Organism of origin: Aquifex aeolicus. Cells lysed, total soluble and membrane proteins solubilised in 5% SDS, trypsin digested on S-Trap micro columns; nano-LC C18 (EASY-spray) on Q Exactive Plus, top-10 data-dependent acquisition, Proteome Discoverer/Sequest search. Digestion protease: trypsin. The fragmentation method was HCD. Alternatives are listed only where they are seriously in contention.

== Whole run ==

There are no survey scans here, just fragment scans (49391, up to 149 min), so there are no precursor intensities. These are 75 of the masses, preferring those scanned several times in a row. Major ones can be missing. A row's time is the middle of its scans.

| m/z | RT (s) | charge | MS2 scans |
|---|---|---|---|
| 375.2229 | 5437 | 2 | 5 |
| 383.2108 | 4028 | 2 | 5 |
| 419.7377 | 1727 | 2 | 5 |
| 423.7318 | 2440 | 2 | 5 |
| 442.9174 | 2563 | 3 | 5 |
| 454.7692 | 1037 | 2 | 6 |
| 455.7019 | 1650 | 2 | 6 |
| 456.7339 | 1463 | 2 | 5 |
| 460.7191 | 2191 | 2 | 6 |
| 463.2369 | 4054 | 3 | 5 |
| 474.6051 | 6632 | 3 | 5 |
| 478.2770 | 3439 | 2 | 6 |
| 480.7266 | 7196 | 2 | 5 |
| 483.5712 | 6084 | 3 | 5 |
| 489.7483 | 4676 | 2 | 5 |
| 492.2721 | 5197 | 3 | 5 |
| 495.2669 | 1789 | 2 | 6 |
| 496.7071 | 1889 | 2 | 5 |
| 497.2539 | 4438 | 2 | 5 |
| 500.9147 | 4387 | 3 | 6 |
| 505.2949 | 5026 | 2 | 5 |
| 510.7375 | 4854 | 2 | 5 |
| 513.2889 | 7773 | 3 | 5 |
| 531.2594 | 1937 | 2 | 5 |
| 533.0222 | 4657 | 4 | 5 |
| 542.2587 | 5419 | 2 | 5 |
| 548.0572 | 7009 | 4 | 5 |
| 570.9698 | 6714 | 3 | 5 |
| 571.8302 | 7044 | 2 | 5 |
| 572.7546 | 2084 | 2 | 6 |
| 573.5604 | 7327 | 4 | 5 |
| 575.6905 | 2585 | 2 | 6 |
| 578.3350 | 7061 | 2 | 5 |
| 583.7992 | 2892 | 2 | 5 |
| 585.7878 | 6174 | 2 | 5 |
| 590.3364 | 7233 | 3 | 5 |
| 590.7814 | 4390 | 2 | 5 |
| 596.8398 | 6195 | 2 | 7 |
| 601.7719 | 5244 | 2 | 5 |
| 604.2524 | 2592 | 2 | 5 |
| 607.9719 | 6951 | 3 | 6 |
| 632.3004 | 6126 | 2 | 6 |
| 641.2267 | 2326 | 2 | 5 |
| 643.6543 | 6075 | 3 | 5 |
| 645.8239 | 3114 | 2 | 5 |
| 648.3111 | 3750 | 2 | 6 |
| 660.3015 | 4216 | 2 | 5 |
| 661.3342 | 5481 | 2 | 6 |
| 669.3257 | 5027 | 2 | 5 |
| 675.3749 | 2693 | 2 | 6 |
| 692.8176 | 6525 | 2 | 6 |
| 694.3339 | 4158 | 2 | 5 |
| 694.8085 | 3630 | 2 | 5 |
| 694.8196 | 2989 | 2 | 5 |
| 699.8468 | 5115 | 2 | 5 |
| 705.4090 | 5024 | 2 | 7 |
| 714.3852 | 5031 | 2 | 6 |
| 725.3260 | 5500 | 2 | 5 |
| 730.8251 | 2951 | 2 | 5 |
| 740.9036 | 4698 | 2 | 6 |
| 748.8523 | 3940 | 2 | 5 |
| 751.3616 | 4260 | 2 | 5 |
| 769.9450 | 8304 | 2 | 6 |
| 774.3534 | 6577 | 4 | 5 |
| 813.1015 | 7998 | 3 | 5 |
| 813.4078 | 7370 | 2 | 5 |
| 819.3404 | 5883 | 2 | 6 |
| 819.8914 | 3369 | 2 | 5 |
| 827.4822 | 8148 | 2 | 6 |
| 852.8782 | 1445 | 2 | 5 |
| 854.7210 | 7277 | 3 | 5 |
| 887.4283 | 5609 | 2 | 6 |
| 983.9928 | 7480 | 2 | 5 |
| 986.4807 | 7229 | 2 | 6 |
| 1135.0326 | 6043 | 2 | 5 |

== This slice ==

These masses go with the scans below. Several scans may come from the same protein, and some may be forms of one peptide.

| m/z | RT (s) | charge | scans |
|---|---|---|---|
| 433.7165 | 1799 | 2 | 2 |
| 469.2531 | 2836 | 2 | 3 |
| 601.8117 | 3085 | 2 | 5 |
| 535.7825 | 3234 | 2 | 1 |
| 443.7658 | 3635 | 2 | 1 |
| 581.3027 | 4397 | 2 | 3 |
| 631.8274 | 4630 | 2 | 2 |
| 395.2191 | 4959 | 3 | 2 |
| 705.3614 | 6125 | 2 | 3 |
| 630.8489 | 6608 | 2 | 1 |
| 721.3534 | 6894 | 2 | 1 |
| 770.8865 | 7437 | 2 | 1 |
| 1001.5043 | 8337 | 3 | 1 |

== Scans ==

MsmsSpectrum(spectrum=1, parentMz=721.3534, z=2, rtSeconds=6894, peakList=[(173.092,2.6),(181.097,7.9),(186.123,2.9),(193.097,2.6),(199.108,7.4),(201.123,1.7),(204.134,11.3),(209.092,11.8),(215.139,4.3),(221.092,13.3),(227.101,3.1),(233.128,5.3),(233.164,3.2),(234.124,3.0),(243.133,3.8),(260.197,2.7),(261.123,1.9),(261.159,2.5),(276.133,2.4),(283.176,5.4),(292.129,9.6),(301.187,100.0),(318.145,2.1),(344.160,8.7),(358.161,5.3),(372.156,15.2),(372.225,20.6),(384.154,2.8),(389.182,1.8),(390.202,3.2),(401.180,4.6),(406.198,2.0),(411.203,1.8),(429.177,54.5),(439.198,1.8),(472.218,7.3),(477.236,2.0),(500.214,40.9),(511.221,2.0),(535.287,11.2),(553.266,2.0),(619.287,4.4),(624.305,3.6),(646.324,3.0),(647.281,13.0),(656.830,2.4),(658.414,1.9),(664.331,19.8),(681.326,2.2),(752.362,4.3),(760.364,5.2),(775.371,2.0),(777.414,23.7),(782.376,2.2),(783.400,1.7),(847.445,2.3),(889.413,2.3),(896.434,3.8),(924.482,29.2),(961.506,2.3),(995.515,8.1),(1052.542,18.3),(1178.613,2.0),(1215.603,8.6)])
Rank 1: EPYGAFIEYAPGK
Assignment confidence: firm, 99%
Peak annotations:
mz,ion
186.123,y_2-H2O
193.097,YG-CO internal
199.108,a_2
204.134,y_2
209.092,b_2-H2O
215.139,IE-CO internal
221.092,YG internal
227.101,b_2
233.128,PY-CO internal
233.164,FI-CO internal
243.133,IE internal
261.123,PY internal
261.159,FI internal
276.133,GAF internal
283.176,y_3-H2O
292.129,YGA internal
301.187,y_3
318.145,PYG internal
372.156,b_3-H2O
372.225,y_4
389.182,PYGA internal
390.202,FIE internal
406.198,IEY internal
429.177,b_4-H2O
439.198,YGAF internal
477.236,IEYA internal
500.214,b_5-H2O
535.287,y_5
553.266,FIEY internal
646.324,y_6-H2O
647.281,b_6-H2O
656.830,y_12^2
664.331,y_6
760.364,b_7-H2O
777.414,y_7
889.413,b_8-H2O
924.482,y_8
995.515,y_9
1052.542,y_10
1215.603,y_11

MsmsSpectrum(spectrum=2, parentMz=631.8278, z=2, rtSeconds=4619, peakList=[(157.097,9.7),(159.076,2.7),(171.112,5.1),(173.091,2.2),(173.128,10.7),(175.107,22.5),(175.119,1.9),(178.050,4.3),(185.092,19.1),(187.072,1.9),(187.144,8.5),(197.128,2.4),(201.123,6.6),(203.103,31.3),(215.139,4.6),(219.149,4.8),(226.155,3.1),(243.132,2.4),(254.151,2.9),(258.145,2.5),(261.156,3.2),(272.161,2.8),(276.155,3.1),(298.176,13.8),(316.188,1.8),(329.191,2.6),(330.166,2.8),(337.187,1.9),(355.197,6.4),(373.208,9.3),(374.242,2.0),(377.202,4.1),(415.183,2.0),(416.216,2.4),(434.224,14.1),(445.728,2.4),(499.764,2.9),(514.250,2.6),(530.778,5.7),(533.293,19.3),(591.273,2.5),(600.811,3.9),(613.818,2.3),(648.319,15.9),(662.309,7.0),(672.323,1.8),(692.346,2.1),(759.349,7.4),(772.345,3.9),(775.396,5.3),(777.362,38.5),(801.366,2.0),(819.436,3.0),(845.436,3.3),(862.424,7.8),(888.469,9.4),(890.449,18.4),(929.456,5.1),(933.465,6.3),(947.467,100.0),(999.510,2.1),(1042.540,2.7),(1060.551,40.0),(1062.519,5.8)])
Rank 1: TTIGIEDVGTEK
Assignment confidence: firm, 99%
Peak annotations:
mz,ion
157.097,VG internal
159.076,GT internal
171.112,IG internal
175.107,a_2
185.092,b_2-H2O
187.144,TI-CO internal
197.128,TI-H2O internal
203.103,b_2
215.139,TI internal
243.132,IE internal
254.151,TIG-H2O internal
258.145,y_2-H2O
272.161,TIG internal
276.155,y_2
298.176,b_3-H2O
316.188,b_3
355.197,b_4-H2O
373.208,b_4
377.202,y_3
415.183,GIED internal
416.216,y_4-H2O
434.224,y_4
445.728,y_8^2
530.778,y_10^2
533.293,y_5
648.319,y_6
759.349,y_7-H2O
777.362,y_7
890.449,y_8
929.456,y_9-H2O
947.467,y_9
1042.540,y_10-H2O
1060.551,y_10

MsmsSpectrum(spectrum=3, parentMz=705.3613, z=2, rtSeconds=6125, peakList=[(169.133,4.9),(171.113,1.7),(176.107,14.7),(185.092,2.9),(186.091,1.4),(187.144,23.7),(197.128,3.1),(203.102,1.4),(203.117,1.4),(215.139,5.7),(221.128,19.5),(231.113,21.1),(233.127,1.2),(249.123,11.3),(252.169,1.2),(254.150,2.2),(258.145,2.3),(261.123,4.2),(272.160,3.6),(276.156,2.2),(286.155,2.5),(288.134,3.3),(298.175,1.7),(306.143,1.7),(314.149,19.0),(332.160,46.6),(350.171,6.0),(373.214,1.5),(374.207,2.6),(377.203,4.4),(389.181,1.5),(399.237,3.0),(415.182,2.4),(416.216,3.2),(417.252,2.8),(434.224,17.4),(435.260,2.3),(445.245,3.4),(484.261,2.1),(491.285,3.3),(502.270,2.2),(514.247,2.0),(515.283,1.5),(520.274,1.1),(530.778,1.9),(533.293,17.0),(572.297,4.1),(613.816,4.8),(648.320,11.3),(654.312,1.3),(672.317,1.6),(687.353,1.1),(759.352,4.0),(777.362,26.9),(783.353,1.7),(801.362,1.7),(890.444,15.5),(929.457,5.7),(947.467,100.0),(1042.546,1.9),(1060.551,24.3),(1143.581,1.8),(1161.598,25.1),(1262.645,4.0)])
Compared with scan 2, the neutral mass is about 147.07 Da heavier. Recurring here: scan 2's y_4, y_5, y_6, y_7, y_8, y_9, y_10 and y_10^2. Shifted by that mass: scan 2's b_2 to 350.171 (b_3 here), b_4 to 520.274 (b_5 here).
Rank 1: FTTIGIEDVGTEK
Assignment confidence: firm, 99%
Peak annotations:
mz,ion
171.113,IG internal
185.092,TT-H2O internal
187.144,TI-CO internal
197.128,TI-H2O internal
203.102,TT internal
215.139,TI internal
221.128,a_2
231.113,b_2-H2O
249.123,b_2
254.150,TIG-H2O internal
258.145,y_2-H2O
272.160,TIG internal
276.156,y_2
332.160,b_3-H2O
350.171,b_3
377.203,y_3
389.181,y_7^2
415.182,GIED internal
416.216,y_4-H2O
434.224,y_4
445.245,b_4-H2O
502.270,b_5-H2O
515.283,y_5-H2O
520.274,b_5
530.778,y_10^2
533.293,y_5
572.297,y_11-H2O^2
648.320,y_6
759.352,y_7-H2O
777.362,y_7
890.444,y_8
929.457,y_9-H2O
947.467,y_9
1042.546,y_10-H2O
1060.551,y_10
1143.581,y_11-H2O
1161.598,y_11
1262.645,y_12

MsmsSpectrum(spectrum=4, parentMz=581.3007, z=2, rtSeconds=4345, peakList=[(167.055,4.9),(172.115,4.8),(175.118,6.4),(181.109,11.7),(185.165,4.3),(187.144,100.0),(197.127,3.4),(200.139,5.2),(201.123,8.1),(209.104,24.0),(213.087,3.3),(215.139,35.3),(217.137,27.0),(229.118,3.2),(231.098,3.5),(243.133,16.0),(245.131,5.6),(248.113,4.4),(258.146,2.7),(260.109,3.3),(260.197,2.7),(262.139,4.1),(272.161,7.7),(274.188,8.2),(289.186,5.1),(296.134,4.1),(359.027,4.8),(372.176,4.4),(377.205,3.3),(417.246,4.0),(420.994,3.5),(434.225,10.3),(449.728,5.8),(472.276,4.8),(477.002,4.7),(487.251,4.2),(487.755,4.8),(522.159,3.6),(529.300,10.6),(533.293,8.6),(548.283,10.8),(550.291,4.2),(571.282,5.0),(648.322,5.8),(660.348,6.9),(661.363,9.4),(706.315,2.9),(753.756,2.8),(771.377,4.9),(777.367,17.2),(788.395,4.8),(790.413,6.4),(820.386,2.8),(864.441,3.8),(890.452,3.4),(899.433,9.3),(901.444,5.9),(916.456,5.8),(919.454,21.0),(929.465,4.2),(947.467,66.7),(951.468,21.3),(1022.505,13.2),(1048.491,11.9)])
Relative to scan 2, the neutral mass is about 101.05 Da lighter. The peaks in common include that scan's y_3, y_4, y_5, y_6, y_7, y_8 and y_9. Shifted by that mass: scan 2's b_3 to 215.139 (b_2 here), b_4 to 272.161 (b_3 here).
Rank 1: TIGIEDVGTEK
Assignment confidence: firm, 99%
Peak annotations:
mz,ion
187.144,a_2
197.127,b_2-H2O
213.087,TE-H2O internal
215.139,b_2
231.098,TE internal
243.133,IE internal
258.146,y_2-H2O
272.161,b_3
377.205,y_3
434.225,y_4
533.293,y_5
648.322,y_6
777.367,y_7
890.452,y_8
929.465,y_9-H2O
947.467,y_9

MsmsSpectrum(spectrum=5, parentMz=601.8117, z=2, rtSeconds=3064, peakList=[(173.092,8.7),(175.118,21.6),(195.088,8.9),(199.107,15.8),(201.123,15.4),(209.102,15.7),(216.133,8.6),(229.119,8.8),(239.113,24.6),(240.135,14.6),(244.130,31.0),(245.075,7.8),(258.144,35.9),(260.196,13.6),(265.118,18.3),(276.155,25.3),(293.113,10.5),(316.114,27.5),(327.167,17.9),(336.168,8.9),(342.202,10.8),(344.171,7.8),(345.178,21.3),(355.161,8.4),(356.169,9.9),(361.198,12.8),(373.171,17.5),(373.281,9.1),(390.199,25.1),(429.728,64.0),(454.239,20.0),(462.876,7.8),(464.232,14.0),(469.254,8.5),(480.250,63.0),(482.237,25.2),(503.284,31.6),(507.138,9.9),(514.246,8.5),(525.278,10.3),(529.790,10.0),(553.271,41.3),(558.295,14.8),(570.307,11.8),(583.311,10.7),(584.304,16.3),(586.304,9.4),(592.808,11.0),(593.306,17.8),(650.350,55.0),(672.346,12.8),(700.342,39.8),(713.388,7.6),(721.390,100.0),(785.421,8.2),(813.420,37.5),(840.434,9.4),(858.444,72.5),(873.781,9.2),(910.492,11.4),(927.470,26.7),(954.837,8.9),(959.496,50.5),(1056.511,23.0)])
Rank 1: not identified

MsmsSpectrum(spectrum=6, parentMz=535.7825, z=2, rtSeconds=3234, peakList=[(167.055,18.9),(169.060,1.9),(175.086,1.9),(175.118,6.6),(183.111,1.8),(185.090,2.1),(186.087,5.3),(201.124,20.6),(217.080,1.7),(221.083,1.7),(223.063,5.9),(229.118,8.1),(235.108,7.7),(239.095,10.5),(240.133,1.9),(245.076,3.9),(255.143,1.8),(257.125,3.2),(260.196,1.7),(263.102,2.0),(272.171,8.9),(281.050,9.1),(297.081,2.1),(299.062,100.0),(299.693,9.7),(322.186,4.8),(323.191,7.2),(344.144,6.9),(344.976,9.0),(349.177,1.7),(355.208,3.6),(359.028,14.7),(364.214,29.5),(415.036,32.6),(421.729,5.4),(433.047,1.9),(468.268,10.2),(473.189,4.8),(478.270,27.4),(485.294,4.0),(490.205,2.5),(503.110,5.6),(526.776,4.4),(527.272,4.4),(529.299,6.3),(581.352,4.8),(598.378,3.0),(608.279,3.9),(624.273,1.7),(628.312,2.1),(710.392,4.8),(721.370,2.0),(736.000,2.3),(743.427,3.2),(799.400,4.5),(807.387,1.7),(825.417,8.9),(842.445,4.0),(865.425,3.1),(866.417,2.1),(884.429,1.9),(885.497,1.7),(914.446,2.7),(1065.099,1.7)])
Rank 1: DLDELGRPR
Assignment confidence: firm, 99%
Peak annotations:
mz,ion
175.118,y_1
201.124,a_2
229.118,b_2
255.143,y_2-NH3
272.171,y_2
299.693,y_5^2
344.144,b_3
355.208,y_6-H2O^2
364.214,y_6^2
421.729,y_7^2
468.268,y_4-NH3
473.189,b_4
478.270,y_8^2
485.294,y_4
526.776,parent-H2O^2
527.272,parent-NH3^2
581.352,y_5-NH3
598.378,y_5
710.392,y_6-NH3
799.400,b_7
825.417,y_7-NH3
842.445,y_7

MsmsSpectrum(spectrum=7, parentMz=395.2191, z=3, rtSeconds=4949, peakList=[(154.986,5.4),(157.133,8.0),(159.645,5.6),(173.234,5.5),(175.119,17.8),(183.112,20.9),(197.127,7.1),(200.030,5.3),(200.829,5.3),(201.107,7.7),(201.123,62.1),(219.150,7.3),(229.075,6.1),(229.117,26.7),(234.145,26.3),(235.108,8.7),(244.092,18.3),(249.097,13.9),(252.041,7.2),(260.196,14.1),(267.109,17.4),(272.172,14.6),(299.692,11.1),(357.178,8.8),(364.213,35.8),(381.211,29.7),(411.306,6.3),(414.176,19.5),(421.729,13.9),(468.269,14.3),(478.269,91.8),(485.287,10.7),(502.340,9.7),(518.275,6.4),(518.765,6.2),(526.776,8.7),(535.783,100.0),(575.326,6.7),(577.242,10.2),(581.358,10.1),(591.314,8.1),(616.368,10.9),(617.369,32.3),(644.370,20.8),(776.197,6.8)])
Against scan 6, this peptide measures about 113.09 Da heavier. Recurring here: scan 6's y_1, y_2, y_5^2, y_6^2, y_7^2 and y_8^2.
Rank 1: LDLDELGRPR
Assignment confidence: firm, 99%
Peak annotations:
mz,ion
175.119,y_1
201.123,a_2
229.117,b_2
272.172,y_2
299.692,y_5^2
364.213,y_6^2
421.729,y_7^2
468.269,y_4-NH3
478.269,y_8^2
526.776,y_9-H2O^2
535.783,y_9^2

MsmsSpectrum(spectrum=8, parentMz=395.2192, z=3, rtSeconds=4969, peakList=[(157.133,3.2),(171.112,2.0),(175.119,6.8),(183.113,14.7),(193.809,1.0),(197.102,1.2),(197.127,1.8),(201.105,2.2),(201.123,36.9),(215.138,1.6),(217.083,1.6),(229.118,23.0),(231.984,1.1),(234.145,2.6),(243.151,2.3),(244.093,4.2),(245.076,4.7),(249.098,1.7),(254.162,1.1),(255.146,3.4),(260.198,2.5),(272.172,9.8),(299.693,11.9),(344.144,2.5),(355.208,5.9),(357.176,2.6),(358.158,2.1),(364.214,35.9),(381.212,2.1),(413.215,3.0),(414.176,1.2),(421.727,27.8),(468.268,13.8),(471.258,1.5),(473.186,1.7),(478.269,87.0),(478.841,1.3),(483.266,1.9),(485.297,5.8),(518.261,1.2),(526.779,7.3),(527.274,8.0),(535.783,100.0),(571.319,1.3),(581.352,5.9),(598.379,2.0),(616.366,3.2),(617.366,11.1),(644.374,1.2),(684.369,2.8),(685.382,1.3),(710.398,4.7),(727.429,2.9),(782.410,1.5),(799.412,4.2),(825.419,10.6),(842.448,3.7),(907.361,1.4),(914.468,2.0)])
Same precursor as scan 7 and at about the same time. The peaks in common include scan 7's b_2, y_1, y_2, y_5^2, y_6^2, y_7^2, y_8^2 and y_9^2.
Rank 1: LDLDELGRPR
Assignment confidence: firm, 99%
Peak annotations:
mz,ion
171.112,LG internal
175.119,y_1
201.123,a_2
217.083,DE-CO internal
229.118,b_2
243.151,y_4^2
245.076,DE internal
254.162,y_2-H2O
255.146,y_2-NH3
272.172,y_2
299.693,y_5^2
344.144,DLD internal
355.208,y_6-H2O^2
358.158,LDE internal
364.214,y_6^2
413.215,y_7-NH3^2
421.727,y_7^2
468.268,y_4-NH3
473.186,DLDE internal
478.269,y_8^2
485.297,y_4
526.779,y_9-H2O^2
527.274,y_9-NH3^2
535.783,y_9^2
581.352,y_5-NH3
598.379,y_5
710.398,y_6-NH3
825.419,y_7-NH3
842.448,y_7

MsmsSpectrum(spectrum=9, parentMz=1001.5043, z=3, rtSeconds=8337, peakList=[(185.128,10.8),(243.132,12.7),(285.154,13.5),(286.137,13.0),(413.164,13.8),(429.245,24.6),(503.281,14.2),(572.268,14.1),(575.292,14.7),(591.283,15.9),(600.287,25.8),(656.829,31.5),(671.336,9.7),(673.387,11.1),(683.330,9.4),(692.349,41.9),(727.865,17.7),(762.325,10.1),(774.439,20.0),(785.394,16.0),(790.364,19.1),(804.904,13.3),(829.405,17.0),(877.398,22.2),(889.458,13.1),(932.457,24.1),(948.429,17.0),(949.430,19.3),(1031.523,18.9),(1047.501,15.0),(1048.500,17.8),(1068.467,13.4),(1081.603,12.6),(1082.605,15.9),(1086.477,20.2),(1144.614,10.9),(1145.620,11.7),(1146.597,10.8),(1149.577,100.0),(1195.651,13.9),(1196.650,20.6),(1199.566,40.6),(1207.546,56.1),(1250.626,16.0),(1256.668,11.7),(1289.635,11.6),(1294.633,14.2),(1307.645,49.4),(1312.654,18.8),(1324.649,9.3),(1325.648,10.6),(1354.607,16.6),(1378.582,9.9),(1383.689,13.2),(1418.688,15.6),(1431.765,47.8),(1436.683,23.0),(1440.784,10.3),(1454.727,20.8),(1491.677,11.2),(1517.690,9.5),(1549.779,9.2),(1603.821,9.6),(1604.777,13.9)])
Rank 1: DKDFVVYDLGATPSTTFLVFNQNPNAK as its M+1 isotope
Assignment confidence: good, 90%
Peak annotations:
mz,ion
429.245,y_4
671.336,y_6
785.394,y_7
932.457,y_8
1031.523,y_9
1144.614,y_10
1145.620,y_10 isotope
1149.577,y_21^2
1324.649,b_12
1325.648,b_12 isotope
1383.689,b_25-H2O^2
1491.677,b_14-NH3

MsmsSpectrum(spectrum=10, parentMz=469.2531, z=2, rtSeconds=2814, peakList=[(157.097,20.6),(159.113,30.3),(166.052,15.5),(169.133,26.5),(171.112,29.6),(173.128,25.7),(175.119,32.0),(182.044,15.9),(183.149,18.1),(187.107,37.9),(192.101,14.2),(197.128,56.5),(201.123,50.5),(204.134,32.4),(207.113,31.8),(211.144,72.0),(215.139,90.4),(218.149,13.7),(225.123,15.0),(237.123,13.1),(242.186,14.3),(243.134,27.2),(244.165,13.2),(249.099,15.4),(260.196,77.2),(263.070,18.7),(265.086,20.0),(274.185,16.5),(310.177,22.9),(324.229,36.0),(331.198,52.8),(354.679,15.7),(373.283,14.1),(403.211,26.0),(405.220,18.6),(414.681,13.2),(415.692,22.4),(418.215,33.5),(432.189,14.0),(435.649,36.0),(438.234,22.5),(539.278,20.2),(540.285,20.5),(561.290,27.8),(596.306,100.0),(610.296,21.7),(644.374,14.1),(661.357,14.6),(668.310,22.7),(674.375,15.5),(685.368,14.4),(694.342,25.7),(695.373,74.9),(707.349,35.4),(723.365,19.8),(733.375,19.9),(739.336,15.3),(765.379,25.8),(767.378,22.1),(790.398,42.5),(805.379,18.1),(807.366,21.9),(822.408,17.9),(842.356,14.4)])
Rank 1: EIVGTGAYK
Assignment confidence: firm, 99%
Peak annotations:
mz,ion
215.139,a_2
225.123,b_2-H2O
243.134,b_2
310.177,y_2
438.234,y_4
539.278,y_5
596.306,y_6
695.373,y_7

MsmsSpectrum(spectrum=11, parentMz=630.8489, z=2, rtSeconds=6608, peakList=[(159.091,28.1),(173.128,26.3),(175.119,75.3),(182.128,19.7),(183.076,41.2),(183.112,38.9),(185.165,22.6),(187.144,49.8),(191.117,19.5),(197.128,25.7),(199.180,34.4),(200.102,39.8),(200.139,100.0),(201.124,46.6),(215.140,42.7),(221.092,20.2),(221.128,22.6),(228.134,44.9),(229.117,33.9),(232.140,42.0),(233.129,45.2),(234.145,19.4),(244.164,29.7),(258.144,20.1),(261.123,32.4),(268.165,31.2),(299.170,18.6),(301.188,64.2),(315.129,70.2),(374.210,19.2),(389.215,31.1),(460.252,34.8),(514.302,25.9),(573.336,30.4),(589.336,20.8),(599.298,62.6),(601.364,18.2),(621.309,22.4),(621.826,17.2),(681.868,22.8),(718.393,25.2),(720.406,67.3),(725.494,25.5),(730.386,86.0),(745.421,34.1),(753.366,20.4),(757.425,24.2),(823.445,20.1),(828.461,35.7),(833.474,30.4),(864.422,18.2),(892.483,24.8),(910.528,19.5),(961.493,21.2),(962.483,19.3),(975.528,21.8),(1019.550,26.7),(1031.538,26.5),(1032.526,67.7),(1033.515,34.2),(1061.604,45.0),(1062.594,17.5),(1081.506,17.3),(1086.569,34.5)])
Rank 1: AQDLLFLANQK
Assignment confidence: firm, 99%
Peak annotations:
mz,ion
183.076,b_2-NH3
200.102,b_2
258.144,y_2-NH3
315.129,b_3
389.215,y_3
460.252,y_4
573.336,y_5
720.406,y_6
1061.604,y_9

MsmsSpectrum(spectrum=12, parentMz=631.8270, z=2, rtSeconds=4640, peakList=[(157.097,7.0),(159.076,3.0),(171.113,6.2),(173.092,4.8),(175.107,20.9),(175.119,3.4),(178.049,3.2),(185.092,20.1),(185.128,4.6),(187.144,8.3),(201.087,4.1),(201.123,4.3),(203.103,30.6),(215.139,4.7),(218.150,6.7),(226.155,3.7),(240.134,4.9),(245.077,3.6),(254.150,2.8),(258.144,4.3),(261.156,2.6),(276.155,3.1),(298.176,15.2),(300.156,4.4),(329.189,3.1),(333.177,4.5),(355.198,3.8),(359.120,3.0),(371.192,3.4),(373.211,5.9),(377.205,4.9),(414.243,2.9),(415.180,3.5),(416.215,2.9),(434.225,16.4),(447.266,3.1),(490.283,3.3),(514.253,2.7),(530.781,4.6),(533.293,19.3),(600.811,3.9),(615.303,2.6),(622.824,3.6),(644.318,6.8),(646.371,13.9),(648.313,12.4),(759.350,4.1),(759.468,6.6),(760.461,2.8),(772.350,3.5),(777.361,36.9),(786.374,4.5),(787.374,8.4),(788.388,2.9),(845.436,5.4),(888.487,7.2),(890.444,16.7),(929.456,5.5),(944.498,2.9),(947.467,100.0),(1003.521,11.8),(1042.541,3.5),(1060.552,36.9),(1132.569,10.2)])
Same precursor as scan 2 and at about the same time. Shared peaks include scan 2's y_3, y_4, y_5, y_7, y_8, y_9, y_10 and y_10^2.
Rank 1: TTIGIEDVGTEK
Assignment confidence: firm, 99%
Peak annotations:
mz,ion
157.097,VG internal
159.076,GT internal
171.113,IG internal
175.107,a_2
185.092,b_2-H2O
187.144,TI-CO internal
203.103,b_2
215.139,TI internal
245.077,ED internal
258.144,y_2-H2O
276.155,y_2
298.176,b_3-H2O
300.156,GIE internal
355.198,b_4-H2O
373.211,b_4
377.205,y_3
415.180,GIED internal
416.215,y_4-H2O
434.225,y_4
530.781,y_10^2
533.293,y_5
622.824,parent-H2O^2
759.350,y_7-H2O
777.361,y_7
890.444,y_8
929.456,y_9-H2O
947.467,y_9
1042.541,y_10-H2O
1060.552,y_10

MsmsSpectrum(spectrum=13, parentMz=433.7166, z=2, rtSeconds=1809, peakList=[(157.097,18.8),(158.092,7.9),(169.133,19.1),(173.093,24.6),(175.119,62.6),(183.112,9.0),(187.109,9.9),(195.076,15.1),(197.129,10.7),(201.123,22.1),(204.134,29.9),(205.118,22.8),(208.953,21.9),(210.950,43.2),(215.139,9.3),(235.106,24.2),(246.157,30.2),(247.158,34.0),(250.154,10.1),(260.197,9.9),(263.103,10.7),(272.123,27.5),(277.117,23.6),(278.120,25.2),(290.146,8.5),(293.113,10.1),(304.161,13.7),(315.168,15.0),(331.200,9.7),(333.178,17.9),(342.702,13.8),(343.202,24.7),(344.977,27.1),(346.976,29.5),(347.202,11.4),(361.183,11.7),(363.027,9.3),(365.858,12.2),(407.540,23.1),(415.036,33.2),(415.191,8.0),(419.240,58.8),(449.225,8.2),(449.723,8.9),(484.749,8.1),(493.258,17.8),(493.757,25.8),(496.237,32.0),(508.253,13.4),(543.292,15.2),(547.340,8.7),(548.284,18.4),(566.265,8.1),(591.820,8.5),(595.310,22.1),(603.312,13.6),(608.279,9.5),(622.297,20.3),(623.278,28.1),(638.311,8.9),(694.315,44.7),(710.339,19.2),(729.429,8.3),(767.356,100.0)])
Rank 1: VGDVYEGK
Assignment confidence: firm, 99%
Peak annotations:
mz,ion
157.097,b_2
187.109,y_2-NH3
204.134,y_2
272.123,b_3
315.168,y_3-H2O
333.178,y_3
496.237,y_4
595.310,y_5
710.339,y_6
767.356,y_7

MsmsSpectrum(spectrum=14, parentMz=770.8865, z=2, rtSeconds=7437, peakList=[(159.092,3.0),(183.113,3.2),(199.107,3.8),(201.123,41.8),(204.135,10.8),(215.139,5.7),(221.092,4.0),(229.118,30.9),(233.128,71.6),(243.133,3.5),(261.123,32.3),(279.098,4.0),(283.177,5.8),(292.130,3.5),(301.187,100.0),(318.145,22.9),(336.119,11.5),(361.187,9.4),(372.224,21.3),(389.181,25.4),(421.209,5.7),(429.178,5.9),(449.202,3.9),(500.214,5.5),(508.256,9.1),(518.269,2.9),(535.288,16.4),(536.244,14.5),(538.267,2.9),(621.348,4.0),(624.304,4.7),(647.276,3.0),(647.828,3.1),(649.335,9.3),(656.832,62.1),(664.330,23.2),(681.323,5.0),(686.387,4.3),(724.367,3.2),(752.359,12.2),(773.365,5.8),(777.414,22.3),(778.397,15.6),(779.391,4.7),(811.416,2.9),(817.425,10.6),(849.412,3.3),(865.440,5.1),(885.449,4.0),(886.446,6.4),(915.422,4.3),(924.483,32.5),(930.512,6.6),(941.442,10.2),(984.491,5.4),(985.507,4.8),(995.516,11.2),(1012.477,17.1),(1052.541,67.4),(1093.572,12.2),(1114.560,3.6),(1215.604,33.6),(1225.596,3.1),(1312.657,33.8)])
Relative to scan 1, the neutral mass is about 99.07 Da heavier. Recurring here: scan 1's y_5, y_6, y_7, y_8, y_9, y_10, y_11 and y_12^2.
Rank 1: VEPYGAFIEYAPGK
Assignment confidence: firm, 99%
Peak annotations:
mz,ion
201.123,a_2
204.135,y_2
215.139,IE-CO internal
221.092,YG internal
229.118,b_2
233.128,PY-CO internal
243.133,IE internal
261.123,PY internal
283.177,y_3-H2O
292.130,YGA internal
301.187,y_3
318.145,PYG internal
372.224,y_4
389.181,PYGA internal
535.288,y_5
647.828,y_12-H2O^2
649.335,PYGAFI internal
656.832,y_12^2
664.330,y_6
777.414,y_7
924.483,y_8
995.516,y_9
1052.541,y_10
1215.604,y_11
1312.657,y_12
Probable second peptide in the scan: YDGIYIMSVAANPK/2 at m/z 771.39, with b_2 279.098, b_3 336.119, b_4 449.202, y_7 686.387, y_8 817.425, y_9 930.512, y_10 1093.572

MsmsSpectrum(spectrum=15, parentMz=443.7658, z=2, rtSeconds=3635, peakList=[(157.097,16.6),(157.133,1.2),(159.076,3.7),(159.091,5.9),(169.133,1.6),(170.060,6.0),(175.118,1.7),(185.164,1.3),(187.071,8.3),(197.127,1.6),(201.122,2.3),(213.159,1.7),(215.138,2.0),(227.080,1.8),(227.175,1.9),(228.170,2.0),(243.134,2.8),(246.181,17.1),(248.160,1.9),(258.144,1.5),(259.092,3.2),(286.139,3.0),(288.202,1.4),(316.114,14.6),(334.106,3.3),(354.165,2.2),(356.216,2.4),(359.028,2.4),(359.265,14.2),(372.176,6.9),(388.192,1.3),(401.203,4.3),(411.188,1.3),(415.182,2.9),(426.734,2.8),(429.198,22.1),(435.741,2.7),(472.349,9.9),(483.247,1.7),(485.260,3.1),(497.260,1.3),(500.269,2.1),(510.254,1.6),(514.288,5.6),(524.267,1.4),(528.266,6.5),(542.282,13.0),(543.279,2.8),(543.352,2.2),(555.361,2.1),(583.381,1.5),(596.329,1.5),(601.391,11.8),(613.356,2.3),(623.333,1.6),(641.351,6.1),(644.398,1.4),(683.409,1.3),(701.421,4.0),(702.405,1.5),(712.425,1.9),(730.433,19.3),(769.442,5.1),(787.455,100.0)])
Rank 1: VGEEIIVK
Assignment confidence: firm, 99%
Peak annotations:
mz,ion
157.097,b_2
159.076,GE-CO internal
185.164,IV-CO internal
187.071,GE internal
213.159,IV internal
215.138,EI-CO internal
227.175,II internal
228.170,y_2-H2O
243.134,EI internal
246.181,y_2
258.144,a_3
259.092,EE internal
286.139,b_3
316.114,GEE internal
354.165,EEI-H2O internal
356.216,EII internal
359.265,y_3
372.176,EEI internal
415.182,b_4
429.198,GEEI internal
472.349,y_4
485.260,EEII internal
500.269,a_5
510.254,b_5-H2O
528.266,b_5
583.381,y_5-H2O
601.391,y_5
613.356,a_6
623.333,b_6-H2O
641.351,b_6
712.425,y_6-H2O
730.433,y_6
769.442,y_7-H2O
787.455,y_7

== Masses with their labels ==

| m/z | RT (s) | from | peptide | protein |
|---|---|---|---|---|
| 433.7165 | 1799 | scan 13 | VGDVYEGK | pnp |
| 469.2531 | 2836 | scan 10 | EIVGTGAYK | oppA |
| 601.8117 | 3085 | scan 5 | unknown | - |
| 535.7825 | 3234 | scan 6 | DLDELGRPR | pnp |
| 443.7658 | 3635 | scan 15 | VGEEIIVK | pnp |
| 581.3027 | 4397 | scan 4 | TIGIEDVGTEK | pnp |
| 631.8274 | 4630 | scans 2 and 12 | TTIGIEDVGTEK | pnp |
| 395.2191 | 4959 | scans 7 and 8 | LDLDELGRPR | pnp |
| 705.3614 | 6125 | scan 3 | FTTIGIEDVGTEK | pnp |
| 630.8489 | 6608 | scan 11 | AQDLLFLANQK | oppA |
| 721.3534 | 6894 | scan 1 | EPYGAFIEYAPGK | pnp |
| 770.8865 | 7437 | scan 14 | VEPYGAFIEYAPGK | pnp |
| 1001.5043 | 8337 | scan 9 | DKDFVVYDLGATPSTTFLVFNQNPNAK as its M+1 isotope | oppA |

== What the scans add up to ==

- Scans 1, 2, 3, 4, 6, 7, 8, 12, 13, 14 and 15: 9 peptides of Polyribonucleotide nucleotidyltransferase (pnp, O66593). These scans cover residues 668-675, 677-699, 706-713 and 717-730 of its 775 residues.
- Scans 9, 10 and 11: 3 peptides of Transporter (Extracellular solute binding protein family 5) (oppA, O67429). These scans cover residues 219-227 and 288-325 of its 584 residues.